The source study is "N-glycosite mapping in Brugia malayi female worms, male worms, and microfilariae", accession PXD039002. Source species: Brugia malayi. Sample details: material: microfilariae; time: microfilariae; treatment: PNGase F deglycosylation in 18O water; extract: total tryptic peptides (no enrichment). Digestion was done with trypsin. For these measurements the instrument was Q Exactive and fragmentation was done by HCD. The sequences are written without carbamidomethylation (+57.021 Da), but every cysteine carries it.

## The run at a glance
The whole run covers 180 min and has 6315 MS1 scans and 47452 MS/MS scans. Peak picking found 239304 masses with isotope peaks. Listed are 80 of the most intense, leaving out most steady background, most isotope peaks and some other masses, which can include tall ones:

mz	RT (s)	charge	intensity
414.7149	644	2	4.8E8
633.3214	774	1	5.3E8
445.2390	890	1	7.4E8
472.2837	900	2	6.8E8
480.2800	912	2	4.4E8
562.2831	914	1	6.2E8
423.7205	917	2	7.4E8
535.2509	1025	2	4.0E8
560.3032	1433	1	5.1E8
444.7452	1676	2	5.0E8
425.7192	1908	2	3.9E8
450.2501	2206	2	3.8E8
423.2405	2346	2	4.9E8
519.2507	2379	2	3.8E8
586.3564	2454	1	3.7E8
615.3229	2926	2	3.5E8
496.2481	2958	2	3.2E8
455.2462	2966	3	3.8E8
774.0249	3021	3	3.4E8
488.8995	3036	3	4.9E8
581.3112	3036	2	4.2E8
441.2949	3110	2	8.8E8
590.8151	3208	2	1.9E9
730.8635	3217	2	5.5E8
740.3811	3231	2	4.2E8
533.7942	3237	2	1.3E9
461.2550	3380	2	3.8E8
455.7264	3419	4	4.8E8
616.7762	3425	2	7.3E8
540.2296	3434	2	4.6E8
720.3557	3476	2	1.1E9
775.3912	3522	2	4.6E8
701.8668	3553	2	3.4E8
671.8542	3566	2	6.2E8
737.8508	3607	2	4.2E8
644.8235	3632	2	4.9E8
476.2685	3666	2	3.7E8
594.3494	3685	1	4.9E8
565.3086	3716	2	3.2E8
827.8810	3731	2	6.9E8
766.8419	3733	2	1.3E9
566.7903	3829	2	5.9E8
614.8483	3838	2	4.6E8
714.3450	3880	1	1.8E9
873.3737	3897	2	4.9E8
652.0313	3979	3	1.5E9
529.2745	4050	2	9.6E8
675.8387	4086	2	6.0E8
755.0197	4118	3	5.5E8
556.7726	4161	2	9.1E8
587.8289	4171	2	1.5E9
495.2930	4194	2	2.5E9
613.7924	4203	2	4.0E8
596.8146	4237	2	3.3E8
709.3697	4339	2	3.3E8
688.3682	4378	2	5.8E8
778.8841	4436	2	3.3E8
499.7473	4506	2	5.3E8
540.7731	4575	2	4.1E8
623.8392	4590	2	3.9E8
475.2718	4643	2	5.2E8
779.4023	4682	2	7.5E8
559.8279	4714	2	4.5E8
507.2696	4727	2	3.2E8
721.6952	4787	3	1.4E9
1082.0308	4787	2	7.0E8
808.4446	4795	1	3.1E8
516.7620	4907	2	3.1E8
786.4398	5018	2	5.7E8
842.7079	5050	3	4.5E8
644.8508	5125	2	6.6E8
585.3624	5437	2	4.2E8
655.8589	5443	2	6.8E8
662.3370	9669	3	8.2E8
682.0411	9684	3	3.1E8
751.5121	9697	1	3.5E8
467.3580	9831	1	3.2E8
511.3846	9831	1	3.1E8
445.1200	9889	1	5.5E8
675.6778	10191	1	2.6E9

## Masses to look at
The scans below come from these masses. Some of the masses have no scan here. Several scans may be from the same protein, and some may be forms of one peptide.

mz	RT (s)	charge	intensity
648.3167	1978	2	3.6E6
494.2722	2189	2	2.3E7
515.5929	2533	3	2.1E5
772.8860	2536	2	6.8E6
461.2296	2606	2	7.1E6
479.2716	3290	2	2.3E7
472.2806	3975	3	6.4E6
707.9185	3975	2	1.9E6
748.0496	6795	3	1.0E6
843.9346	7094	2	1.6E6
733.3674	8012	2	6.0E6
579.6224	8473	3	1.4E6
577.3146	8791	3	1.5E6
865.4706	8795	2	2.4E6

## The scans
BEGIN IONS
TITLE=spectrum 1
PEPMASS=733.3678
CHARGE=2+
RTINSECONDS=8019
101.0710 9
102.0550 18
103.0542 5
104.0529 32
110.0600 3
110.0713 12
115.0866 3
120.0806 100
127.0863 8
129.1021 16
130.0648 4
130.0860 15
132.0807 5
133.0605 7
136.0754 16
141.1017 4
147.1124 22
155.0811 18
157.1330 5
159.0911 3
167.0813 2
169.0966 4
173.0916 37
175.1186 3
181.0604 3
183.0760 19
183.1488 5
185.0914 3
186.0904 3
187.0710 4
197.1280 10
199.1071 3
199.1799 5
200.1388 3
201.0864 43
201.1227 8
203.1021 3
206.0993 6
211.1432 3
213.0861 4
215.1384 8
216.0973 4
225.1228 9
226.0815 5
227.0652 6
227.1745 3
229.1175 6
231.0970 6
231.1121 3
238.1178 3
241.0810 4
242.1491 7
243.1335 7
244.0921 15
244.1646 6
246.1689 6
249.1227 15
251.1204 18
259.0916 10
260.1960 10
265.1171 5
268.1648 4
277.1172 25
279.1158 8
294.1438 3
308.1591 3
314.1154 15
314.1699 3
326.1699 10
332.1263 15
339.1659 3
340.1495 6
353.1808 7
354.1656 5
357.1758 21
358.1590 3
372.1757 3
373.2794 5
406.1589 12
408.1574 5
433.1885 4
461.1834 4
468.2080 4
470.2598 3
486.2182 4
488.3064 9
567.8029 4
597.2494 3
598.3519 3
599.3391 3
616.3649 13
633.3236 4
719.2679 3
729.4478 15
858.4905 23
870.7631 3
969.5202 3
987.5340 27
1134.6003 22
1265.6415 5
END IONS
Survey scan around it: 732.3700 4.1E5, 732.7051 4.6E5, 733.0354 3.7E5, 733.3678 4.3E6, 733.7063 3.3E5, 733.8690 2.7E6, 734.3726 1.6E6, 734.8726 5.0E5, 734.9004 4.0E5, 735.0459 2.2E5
Labelled peaks: 101.0710 is Q immonium | 102.0550 is a1 | 104.0529 is M immonium | 120.0806 is F immonium | 129.1021 is y1-18 | 130.0860 is y1-17 | 147.1124 is y1 | 173.0916 is a2 | 183.0760 is b2-18 | 199.1799 is internal LI-28 | 201.0864 is b2 | 201.1227 is internal DL-28 | 215.1384 is internal EL-28 | 216.0973 is internal QD-28 | 225.1228 is internal EL-18 | 227.1745 is internal LI | 229.1175 is internal DL | 231.0970 is internal EE-28 | 241.0810 is internal EE-18 | 242.1491 is internal LQ | 243.1335 is internal EL | 244.0921 is internal QD | 249.1227 is internal FE-28 | 251.1204 is internal MF-28 | 259.0916 is internal EE | 260.1960 is y2 | 277.1172 is internal FE | 279.1158 is internal MF | 314.1154 is b3-18 | 332.1263 is b3 | 354.1656 is internal EEL-18 | 357.1758 is internal LQD | 372.1757 is internal EEL | 373.2794 is y3 | 406.1589 is internal FEE | 408.1574 is internal MFE | 461.1834 is b4-18 | 470.2598 is internal LQDL | 486.2182 is internal ELQD | 488.3064 is y4 | 567.8029 is y9(2+) | 598.3519 is y5-18 | 599.3391 is y5-17 | 616.3649 is y5 | 633.3236 is y10(2+) | 719.2679 is b6-18 | 729.4478 is y6 | 858.4905 is y7 | 969.5202 is y8-18 | 987.5340 is y8 | 1134.6003 is y9 | 1265.6415 is y10
Peptide call: EAMFEELQDLIK
ID confidence: 0.99
Protein: Enoyl-[acyl-carrier-protein] reductase, mitochondrial (bma-mecr-1, A0A0I9R2T9)

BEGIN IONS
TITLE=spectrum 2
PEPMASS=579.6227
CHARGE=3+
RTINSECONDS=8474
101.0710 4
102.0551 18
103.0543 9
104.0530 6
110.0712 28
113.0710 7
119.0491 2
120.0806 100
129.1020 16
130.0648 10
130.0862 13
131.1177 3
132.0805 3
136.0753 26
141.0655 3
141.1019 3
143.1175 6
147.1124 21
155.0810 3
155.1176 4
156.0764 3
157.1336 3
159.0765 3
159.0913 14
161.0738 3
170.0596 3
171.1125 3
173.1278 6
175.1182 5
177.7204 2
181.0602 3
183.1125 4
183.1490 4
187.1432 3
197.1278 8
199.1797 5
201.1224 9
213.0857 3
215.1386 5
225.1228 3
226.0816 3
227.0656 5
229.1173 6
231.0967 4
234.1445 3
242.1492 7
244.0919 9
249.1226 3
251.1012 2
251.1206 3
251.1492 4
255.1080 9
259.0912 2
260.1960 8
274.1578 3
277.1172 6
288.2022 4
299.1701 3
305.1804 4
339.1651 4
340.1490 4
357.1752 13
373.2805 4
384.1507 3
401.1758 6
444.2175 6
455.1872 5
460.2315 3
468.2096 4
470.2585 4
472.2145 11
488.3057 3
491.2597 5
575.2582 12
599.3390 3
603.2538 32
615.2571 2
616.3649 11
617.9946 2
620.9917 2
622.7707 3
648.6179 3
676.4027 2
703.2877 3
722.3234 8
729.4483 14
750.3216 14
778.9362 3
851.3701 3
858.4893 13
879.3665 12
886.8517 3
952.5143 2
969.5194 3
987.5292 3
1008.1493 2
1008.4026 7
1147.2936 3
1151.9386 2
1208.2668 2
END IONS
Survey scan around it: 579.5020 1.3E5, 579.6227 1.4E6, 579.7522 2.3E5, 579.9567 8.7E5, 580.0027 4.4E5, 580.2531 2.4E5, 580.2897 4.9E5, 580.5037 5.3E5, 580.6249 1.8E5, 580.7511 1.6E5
Relative to scan 1, the neutral mass is about 271.13 Da heavier. Shared peaks include that scan's y1, y2, y3, y4, y5, y6, y7 and y8. Moved by the same mass: scan 1's b2 to 472.2145 (b4 here), b3 to 603.2538 (b5 here).
Labelled peaks: 101.0710 is Q immonium | 102.0551 is E immonium | 104.0530 is M immonium | 120.0806 is F immonium | 129.1020 is y1-18 | 130.0862 is y1-17 | 147.1124 is y1 | 187.1432 is y3(2+) | 201.1224 is internal DL-28 | 229.1173 is internal DL | 231.0967 is internal EE-28 | 242.1492 is internal LQ | 244.0919 is internal QD | 249.1226 is internal FE-28 | 255.1080 is b2-17 | 259.0912 is internal EE | 260.1960 is y2 | 277.1172 is internal FE | 357.1752 is internal LQD | 373.2805 is y3 | 384.1507 is b3-17 | 401.1758 is b3 | 444.2175 is a4 | 455.1872 is b4-17 | 470.2585 is internal LQDL | 472.2145 is b4 | 488.3057 is y4 | 575.2582 is a5 | 599.3390 is y5-17 | 603.2538 is b5 | 616.3649 is y5 | 722.3234 is a6 | 729.4483 is y6 | 750.3216 is b6 | 851.3701 is a7 | 858.4893 is y7 | 879.3665 is b7 | 969.5194 is y8-18 | 987.5292 is y8 | 1008.4026 is b8
Peptide call: DREAMFEELQDLIK
ID confidence: 0.99
Protein: Enoyl-[acyl-carrier-protein] reductase, mitochondrial (bma-mecr-1, A0A0I9R2T9)

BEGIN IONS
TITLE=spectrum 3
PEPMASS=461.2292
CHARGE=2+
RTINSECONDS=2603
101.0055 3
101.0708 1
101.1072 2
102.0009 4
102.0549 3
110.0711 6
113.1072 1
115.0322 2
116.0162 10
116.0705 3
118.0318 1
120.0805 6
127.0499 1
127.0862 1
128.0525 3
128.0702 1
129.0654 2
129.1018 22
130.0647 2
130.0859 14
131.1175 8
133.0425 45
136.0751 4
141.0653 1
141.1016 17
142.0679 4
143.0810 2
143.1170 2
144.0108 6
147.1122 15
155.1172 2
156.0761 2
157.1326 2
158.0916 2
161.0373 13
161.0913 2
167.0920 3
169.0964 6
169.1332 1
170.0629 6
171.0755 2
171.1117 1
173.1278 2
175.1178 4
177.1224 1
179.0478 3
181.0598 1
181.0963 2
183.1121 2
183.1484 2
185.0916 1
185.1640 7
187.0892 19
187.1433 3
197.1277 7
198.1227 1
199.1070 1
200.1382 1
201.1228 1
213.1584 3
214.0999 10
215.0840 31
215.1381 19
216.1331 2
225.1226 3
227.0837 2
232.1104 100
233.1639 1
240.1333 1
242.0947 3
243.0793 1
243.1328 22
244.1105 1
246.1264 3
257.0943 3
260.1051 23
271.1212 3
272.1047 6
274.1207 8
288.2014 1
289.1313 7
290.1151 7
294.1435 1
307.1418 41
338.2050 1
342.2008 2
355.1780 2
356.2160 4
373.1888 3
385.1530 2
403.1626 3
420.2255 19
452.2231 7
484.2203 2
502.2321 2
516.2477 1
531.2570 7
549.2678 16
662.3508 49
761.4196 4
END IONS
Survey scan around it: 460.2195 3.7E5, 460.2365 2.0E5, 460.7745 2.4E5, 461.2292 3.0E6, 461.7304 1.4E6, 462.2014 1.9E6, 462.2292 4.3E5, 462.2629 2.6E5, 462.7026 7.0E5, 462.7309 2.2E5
Labelled peaks: 101.1072 is K immonium | 102.0549 is E immonium | 129.1018 is y1-18 | 130.0859 is y1-17 | 133.0425 is a1 | 147.1122 is y1 | 185.1640 is internal VI-28 | 213.1584 is internal VI | 215.1381 is internal IE-28 | 225.1226 is internal IE-18 | 232.1104 is a2 | 242.0947 is b2-18 | 243.1328 is internal IE | 246.1264 is internal LC-28 | 260.1051 is b2 | 274.1207 is internal LC | 289.1313 is y2-18 | 290.1151 is y2-17 | 307.1418 is y2 | 338.2050 is internal IEL-18 | 342.2008 is internal VIE | 355.1780 is b3-18 | 356.2160 is internal IEL | 373.1888 is b3 | 385.1530 is internal ELC-18 | 403.1626 is internal ELC | 420.2255 is y3 | 452.2231 is precursor-18(2+) | 484.2203 is b4-18 | 502.2321 is b4 | 516.2477 is internal IELC | 531.2570 is y4-18 | 549.2678 is y4 | 662.3508 is y5 | 761.4196 is y6
Peptide call: CVIELCK
ID confidence: 0.99
Protein: Enoyl-[acyl-carrier-protein] reductase, mitochondrial (bma-mecr-1, A0A0I9R2T9)

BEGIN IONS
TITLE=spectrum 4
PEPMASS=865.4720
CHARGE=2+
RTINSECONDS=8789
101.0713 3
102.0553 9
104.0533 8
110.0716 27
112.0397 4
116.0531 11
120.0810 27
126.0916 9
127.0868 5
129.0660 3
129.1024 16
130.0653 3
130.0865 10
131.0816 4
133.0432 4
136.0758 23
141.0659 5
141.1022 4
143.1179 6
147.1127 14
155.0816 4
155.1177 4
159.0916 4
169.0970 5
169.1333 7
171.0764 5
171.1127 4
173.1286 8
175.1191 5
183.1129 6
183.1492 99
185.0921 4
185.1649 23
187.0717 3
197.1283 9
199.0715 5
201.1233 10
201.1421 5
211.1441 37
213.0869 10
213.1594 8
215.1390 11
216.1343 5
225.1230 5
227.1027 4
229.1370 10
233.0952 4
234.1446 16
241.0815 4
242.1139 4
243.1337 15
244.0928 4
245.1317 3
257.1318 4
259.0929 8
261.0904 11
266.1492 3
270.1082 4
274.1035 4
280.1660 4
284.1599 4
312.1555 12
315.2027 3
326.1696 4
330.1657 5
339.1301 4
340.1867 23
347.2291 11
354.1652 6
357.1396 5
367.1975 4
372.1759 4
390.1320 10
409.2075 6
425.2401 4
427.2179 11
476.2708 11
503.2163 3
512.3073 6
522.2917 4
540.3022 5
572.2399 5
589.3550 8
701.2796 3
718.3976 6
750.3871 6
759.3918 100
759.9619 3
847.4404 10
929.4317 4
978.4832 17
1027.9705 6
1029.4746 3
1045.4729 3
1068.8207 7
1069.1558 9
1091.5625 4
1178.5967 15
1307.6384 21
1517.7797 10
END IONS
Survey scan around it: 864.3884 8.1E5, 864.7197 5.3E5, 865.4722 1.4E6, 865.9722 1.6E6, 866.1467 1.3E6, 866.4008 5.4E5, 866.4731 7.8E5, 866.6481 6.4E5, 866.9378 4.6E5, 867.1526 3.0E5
Labelled peaks: 102.0553 is E immonium | 104.0533 is M immonium | 129.1024 is y1-18 | 130.0865 is y1-17 | 147.1127 is y1 | 185.1649 is a2 | 213.1594 is b2 | 216.1343 is y2-18 | 234.1446 is y2 | 312.1555 is internal IES-18 | 330.1657 is internal IES | 340.1867 is internal PIE | 347.2291 is y3 | 354.1652 is internal EEI-18 | 372.1759 is internal EEI | 390.1320 is internal MEE | 427.2179 is internal PIES | 476.2708 is y4 | 503.2163 is internal LMEE | 540.3022 is internal PIESL | 589.3550 is y5 | 718.3976 is y6 | 750.3871 is y13-18(2+) | 759.3918 is y13(2+) | 847.4404 is y7 | 978.4832 is y8 | 1091.5625 is y9 | 1178.5967 is y10 | 1307.6384 is y11 | 1517.7797 is y13
Peptide call: LVPIESLMEEIELSK
ID confidence: 0.99
Protein: C2H2-type domain-containing protein (Bm9847, A0A4E9FSI2)

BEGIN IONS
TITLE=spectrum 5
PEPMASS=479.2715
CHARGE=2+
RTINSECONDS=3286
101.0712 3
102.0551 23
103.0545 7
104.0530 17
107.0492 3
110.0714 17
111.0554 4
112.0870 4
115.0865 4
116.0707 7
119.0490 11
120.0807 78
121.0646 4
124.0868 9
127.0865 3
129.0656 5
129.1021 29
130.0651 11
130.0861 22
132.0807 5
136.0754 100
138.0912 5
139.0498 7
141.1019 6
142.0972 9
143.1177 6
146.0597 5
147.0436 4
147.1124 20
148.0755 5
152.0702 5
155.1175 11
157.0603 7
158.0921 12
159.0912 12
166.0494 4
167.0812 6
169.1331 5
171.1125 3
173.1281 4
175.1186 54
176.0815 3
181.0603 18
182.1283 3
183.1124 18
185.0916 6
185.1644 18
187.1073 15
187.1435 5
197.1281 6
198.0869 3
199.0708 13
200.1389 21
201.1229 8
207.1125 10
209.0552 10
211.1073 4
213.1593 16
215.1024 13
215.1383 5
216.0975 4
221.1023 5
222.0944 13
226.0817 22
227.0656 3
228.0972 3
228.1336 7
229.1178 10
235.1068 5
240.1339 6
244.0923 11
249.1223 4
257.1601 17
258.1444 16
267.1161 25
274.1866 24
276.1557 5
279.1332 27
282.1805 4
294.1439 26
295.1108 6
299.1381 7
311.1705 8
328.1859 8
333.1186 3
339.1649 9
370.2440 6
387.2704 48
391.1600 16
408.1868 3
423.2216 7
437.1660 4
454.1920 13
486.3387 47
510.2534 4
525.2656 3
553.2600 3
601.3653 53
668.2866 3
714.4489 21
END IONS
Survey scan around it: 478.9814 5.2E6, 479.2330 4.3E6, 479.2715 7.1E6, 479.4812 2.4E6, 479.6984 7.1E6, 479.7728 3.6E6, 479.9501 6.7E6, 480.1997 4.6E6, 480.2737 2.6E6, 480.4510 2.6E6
Labelled peaks: 102.0551 is a1 | 112.0870 is R-17 immonium | 158.0921 is y1-17 | 175.1186 is y1 | 216.0975 is a2 | 226.0817 is b2-18 | 227.0656 is b2-17 | 244.0923 is b2 | 257.1601 is y2-17 | 274.1866 is y2 | 328.1859 is internal LDV | 339.1649 is b3-18 | 370.2440 is y3-17 | 387.2704 is y3 | 454.1920 is b4-18 | 486.3387 is y4 | 553.2600 is b5-18 | 601.3653 is y5 | 714.4489 is y6
Peptide call: ENLDVLVR
ID confidence: 0.99
Protein: Enoyl-[acyl-carrier-protein] reductase, mitochondrial (bma-mecr-1, A0A0I9R2T9)

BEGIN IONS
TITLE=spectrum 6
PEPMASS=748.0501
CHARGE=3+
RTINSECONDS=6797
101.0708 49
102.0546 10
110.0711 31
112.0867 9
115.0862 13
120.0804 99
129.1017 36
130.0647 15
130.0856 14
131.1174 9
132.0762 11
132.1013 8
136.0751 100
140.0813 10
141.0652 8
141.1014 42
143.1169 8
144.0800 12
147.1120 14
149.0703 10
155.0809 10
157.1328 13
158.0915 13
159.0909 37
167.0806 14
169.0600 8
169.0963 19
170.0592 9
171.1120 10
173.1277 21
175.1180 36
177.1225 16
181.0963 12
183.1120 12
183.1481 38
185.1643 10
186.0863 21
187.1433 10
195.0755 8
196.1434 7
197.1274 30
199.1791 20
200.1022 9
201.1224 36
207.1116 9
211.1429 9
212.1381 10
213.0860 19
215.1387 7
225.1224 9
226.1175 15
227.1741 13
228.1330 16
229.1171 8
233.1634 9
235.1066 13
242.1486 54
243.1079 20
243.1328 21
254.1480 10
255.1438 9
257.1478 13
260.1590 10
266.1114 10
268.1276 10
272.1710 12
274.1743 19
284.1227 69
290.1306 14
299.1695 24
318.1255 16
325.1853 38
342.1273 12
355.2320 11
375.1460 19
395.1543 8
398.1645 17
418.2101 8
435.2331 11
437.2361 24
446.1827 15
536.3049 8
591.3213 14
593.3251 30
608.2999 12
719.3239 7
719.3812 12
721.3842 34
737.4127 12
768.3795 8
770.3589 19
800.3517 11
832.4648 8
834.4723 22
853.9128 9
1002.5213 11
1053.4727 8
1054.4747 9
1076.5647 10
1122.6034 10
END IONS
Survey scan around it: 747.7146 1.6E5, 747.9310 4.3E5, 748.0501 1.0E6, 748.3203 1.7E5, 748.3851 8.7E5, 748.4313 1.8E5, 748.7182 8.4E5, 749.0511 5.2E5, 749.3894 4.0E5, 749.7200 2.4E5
Labelled peaks: 101.0708 is Q immonium | 112.0867 is R-17 immonium | 136.0751 is Y immonium | 158.0915 is y1-17 | 159.0909 is W immonium | 175.1180 is y1 | 255.1438 is y2-17 | 272.1710 is y2 | 290.1306 is a2 | 318.1255 is b2 | 375.1460 is b3 | 418.2101 is y3-17 | 435.2331 is y3 | 446.1827 is b4 | 591.3213 is y5 | 719.3812 is y6 | 770.3589 is b7 | 832.4648 is y7 | 1053.4727 is b10 | 1054.4747 is b10 13C
Peptide call: WMGAPINPADINQLQGVYPR as its M+2 isotope
ID confidence: 0.98
Protein: Enoyl-[acyl-carrier-protein] reductase, mitochondrial (bma-mecr-1, A0A0I9R2T9)

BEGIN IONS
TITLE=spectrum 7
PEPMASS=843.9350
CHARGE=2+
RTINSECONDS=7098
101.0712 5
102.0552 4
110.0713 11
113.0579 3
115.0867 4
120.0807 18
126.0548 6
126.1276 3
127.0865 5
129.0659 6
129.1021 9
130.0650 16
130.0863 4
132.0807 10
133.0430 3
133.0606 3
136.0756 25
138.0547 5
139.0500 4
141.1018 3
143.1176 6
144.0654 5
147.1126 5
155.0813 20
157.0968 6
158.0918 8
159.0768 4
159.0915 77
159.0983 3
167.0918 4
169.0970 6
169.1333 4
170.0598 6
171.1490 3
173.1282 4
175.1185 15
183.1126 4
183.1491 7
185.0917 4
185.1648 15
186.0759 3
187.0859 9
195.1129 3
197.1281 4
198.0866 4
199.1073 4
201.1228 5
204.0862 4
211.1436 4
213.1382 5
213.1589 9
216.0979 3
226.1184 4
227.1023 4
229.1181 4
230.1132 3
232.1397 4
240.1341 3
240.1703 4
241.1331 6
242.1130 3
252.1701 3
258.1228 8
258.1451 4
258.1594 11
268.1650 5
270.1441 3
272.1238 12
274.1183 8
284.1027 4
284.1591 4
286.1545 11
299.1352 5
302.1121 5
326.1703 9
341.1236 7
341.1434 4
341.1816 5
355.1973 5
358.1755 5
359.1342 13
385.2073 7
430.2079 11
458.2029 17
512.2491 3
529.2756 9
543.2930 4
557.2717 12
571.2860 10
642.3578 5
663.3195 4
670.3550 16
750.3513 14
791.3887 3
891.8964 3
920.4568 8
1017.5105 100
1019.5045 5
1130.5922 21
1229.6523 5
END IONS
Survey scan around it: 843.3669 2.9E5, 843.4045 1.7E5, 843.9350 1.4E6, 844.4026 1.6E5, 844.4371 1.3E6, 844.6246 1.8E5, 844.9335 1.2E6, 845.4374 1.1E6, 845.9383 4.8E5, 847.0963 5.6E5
Labelled peaks: 129.1021 is a2 | 157.0968 is b2 | 158.0918 is y1-17 | 159.0915 is W immonium | 175.1185 is y1 | 198.0866 is internal SAG-18 | 216.0979 is internal SAG | 240.1341 is internal GIS-18 | 258.1451 is internal GIS | 268.1650 is internal LPG | 272.1238 is b3 | 355.1973 is internal PGIS | 359.1342 is internal GDW | 430.2079 is a4 | 458.2029 is b4 | 529.2756 is a5 | 557.2717 is b5 | 642.3578 is a6 | 663.3195 is y6 | 670.3550 is b6 | 750.3513 is y7 | 920.4568 is y9 | 1017.5105 is y10 | 1130.5922 is y11 | 1229.6523 is y12
Peptide call: VGDWVLPGISSAGSWR
ID confidence: 0.99
Protein: Enoyl-[acyl-carrier-protein] reductase, mitochondrial (bma-mecr-1, A0A0I9R2T9)

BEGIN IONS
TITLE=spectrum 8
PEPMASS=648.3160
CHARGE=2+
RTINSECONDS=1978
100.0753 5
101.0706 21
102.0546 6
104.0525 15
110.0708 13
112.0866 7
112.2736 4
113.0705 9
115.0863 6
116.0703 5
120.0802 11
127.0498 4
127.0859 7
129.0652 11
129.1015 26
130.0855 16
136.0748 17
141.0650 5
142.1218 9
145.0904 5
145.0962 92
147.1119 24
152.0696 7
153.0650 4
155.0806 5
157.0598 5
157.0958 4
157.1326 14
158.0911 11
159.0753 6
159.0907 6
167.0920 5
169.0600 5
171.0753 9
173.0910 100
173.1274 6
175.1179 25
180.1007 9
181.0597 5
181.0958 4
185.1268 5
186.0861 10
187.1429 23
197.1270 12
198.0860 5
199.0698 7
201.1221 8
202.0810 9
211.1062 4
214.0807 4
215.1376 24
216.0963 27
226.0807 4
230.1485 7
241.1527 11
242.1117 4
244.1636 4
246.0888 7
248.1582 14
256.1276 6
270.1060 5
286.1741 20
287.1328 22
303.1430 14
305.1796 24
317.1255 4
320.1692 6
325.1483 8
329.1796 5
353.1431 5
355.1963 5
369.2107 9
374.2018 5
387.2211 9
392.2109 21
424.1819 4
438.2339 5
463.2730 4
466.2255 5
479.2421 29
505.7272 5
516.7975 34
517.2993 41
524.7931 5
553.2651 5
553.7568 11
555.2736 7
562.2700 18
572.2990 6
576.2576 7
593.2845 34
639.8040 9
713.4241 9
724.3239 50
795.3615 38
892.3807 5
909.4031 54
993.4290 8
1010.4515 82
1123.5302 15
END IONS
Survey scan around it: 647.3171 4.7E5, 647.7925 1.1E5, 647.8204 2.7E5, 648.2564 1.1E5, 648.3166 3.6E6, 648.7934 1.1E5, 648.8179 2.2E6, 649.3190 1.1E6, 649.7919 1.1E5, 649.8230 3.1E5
Labelled peaks: 104.0525 is M immonium | 129.1015 is y1-18 | 130.0855 is y1-17 | 141.0650 is internal GT-18 | 145.0962 is a2 | 147.1119 is y1 | 155.0806 is b2-18 | 157.1326 is internal AI-28 | 158.0911 is internal NA-28 | 159.0753 is internal GT | 173.0910 is b2 | 185.1268 is internal AI | 186.0861 is internal NA | 187.1429 is internal IT-28 | 197.1270 is internal IT-18 | 198.0860 is internal TN-18 | 202.0810 is internal NS | 215.1376 is internal IT | 216.0963 is internal TN | 230.1485 is y2-18 | 246.0888 is internal MN | 248.1582 is y2 | 286.1741 is b3 | 287.1328 is internal TNA | 305.1796 is y3 | 317.1255 is internal NAM | 329.1796 is internal ITN | 369.2107 is b4-18 | 374.2018 is y4-18 | 387.2211 is b4 | 392.2109 is y4 | 479.2421 is y5 | 505.7272 is y10(2+) | 553.2651 is y11-18(2+) | 553.7568 is y11-17(2+) | 555.2736 is b6-17 | 562.2700 is y11(2+) | 572.2990 is b6 | 576.2576 is y6-17 | 593.2845 is y6 | 639.8040 is precursor-17(2+) | 724.3239 is y7 | 795.3615 is y8 | 892.3807 is y9-17 | 909.4031 is y9 | 993.4290 is y10-17 | 1010.4515 is y10 | 1123.5302 is y11
Peptide call: TAITNAMNSSGTK
ID confidence: 0.99
Protein: Enoyl-[acyl-carrier-protein] reductase, mitochondrial (bma-mecr-1, A0A0I9R2T9)

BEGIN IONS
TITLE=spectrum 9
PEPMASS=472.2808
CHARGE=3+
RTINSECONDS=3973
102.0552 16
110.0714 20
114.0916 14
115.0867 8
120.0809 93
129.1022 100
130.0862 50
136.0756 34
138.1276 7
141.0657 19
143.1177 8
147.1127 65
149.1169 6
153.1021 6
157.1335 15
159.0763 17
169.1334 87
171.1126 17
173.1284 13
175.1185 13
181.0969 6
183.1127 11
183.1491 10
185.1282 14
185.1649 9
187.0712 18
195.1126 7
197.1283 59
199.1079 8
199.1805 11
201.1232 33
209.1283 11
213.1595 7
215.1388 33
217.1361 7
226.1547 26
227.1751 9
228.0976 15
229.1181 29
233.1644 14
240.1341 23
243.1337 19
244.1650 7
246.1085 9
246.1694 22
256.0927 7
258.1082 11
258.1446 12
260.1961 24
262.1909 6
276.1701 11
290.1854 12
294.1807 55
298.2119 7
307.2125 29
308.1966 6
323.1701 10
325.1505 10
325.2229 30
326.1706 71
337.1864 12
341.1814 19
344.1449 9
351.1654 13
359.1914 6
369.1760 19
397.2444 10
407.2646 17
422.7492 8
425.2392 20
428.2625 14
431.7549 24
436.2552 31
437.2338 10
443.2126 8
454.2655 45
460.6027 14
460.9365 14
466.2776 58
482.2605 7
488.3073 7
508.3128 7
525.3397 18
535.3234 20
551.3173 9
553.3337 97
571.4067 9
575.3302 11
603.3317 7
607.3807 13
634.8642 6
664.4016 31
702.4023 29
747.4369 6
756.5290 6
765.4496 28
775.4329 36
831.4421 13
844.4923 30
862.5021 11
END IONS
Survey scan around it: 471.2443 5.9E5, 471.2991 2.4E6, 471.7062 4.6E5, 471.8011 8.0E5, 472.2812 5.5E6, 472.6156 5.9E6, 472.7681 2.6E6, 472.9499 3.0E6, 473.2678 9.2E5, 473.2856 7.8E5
Labelled peaks: 102.0552 is E immonium | 120.0809 is F immonium | 129.1022 is y1-18 | 130.0862 is y1-17 | 147.1127 is y1 | 209.1283 is b2-17 | 226.1547 is b2 | 228.0976 is internal TGS-18 | 240.1341 is internal GSL-18 | 246.1085 is internal TGS | 258.1446 is internal GSL | 276.1701 is y2-18 | 294.1807 is y2 | 307.2125 is b3-18 | 308.1966 is b3-17 | 325.2229 is b3 | 326.1706 is internal PVE | 359.1914 is internal TGSL | 407.2646 is y3 | 422.7492 is y8-18(2+) | 425.2392 is internal PVEV | 431.7549 is y8(2+) | 436.2552 is b4-18 | 454.2655 is b4 | 466.2776 is precursor-18(3+) | 525.3397 is a5 | 535.3234 is b5-18 | 553.3337 is b5 | 607.3807 is y5 | 634.8642 is b12(2+) | 664.4016 is y6 | 747.4369 is y7-18 | 765.4496 is y7 | 844.4923 is y8-18 | 862.5021 is y8
Peptide call: KPVEVPTGSLIFK
ID confidence: 0.99
Protein: Enoyl-[acyl-carrier-protein] reductase, mitochondrial (bma-mecr-1, A0A0I9R2T9)

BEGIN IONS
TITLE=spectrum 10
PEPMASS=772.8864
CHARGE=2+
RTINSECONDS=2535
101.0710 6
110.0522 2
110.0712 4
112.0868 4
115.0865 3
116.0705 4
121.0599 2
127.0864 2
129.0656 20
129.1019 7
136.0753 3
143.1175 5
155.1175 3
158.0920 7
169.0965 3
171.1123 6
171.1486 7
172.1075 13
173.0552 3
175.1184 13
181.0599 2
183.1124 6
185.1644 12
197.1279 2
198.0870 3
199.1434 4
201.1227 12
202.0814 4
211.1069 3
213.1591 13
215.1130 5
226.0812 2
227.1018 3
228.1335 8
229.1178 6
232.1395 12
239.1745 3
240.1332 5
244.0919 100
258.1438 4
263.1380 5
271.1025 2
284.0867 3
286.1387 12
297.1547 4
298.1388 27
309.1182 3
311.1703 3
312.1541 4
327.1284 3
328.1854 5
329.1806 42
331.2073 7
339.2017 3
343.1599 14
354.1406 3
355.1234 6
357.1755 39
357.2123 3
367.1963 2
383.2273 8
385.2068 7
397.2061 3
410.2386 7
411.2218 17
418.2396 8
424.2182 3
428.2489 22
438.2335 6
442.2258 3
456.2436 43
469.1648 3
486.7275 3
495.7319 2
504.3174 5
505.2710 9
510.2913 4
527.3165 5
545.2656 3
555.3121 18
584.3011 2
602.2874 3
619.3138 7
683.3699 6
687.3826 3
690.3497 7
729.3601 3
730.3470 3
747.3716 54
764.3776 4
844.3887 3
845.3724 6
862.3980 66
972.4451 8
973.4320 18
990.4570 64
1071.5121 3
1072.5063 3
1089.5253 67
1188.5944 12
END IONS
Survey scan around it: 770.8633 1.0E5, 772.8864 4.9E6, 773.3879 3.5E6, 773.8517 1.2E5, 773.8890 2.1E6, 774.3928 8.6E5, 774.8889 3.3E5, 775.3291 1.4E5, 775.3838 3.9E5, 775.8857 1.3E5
Labelled peaks: 101.0710 is a2 | 112.0868 is R-17 immonium | 129.0656 is b2 | 158.0920 is y1-17 | 171.1486 is internal VV-28 | 173.0552 is internal GD | 175.1184 is y1 | 185.1644 is internal LV-28 | 199.1434 is internal VV | 201.1227 is internal DL-28 | 202.0814 is internal NS | 213.1591 is internal LV | 215.1130 is y2-17 | 226.0812 is b3-18 | 228.1335 is internal VQ | 229.1178 is internal DL | 232.1395 is y2 | 244.0919 is b3 | 286.1387 is internal GDL | 328.1854 is internal DLV | 329.1806 is a4 | 331.2073 is y3 | 343.1599 is internal VQN(deam) | 357.1755 is b4 | 385.2068 is internal GDLV | 418.2396 is y4 | 428.2489 is a5 | 438.2335 is b5-18 | 442.2258 is internal VVQN(deam) | 456.2436 is b5 | 486.7275 is y10-18(2+) | 495.7319 is y10(2+) | 505.2710 is y5 | 527.3165 is a6 | 545.2656 is y11(2+) | 555.3121 is b6 | 602.2874 is y6-17 | 619.3138 is y6 | 683.3699 is b7 | 690.3497 is y7 | 729.3601 is y8-18 | 730.3470 is y8-17 | 747.3716 is y8 | 764.3776 is precursor-17(2+) | 844.3887 is y9-18 | 845.3724 is y9-17 | 862.3980 is y9 | 972.4451 is y10-18 | 973.4320 is y10-17 | 990.4570 is y10 | 1071.5121 is y11-18 | 1072.5063 is y11-17 | 1089.5253 is y11 | 1188.5944 is y12
Peptide call: AGDLVVQN(deam)GANSSVGR
ID confidence: 0.99
Protein: Enoyl-[acyl-carrier-protein] reductase, mitochondrial (bma-mecr-1, A0A0I9R2T9)

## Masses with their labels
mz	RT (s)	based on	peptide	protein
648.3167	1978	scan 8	TAITNAMNSSGTK	bma-mecr-1
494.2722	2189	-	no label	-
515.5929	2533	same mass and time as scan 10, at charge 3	AGDLVVQN(deam)GANSSVGR	bma-mecr-1
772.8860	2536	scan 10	AGDLVVQN(deam)GANSSVGR	bma-mecr-1
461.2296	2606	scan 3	CVIELCK	bma-mecr-1
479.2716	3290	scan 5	ENLDVLVR	bma-mecr-1
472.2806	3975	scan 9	KPVEVPTGSLIFK	bma-mecr-1
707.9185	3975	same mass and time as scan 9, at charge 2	KPVEVPTGSLIFK	bma-mecr-1
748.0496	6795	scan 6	WMGAPINPADINQLQGVYPR as its M+2 isotope	bma-mecr-1
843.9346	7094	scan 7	VGDWVLPGISSAGSWR	bma-mecr-1
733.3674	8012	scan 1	EAMFEELQDLIK	bma-mecr-1
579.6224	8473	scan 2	DREAMFEELQDLIK	bma-mecr-1
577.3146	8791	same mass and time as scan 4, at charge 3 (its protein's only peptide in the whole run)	LVPIESLMEEIELSK	C2H2-type domain-containing protein (A0A4E9FSI2) (rests on one peptide)
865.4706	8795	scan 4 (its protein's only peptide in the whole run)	LVPIESLMEEIELSK	C2H2-type domain-containing protein (A0A4E9FSI2) (rests on one peptide)

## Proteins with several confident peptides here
- Scans 1, 2, 3, 5, 6, 7, 8, 9 and 10: 9 peptides of Enoyl-[acyl-carrier-protein] reductase, mitochondrial (bma-mecr-1, A0A0I9R2T9). These scans cover residues 58-77, 105-120, 164-186, 200-207, 268-280, 301-314 and 333-345 of its 351 residues.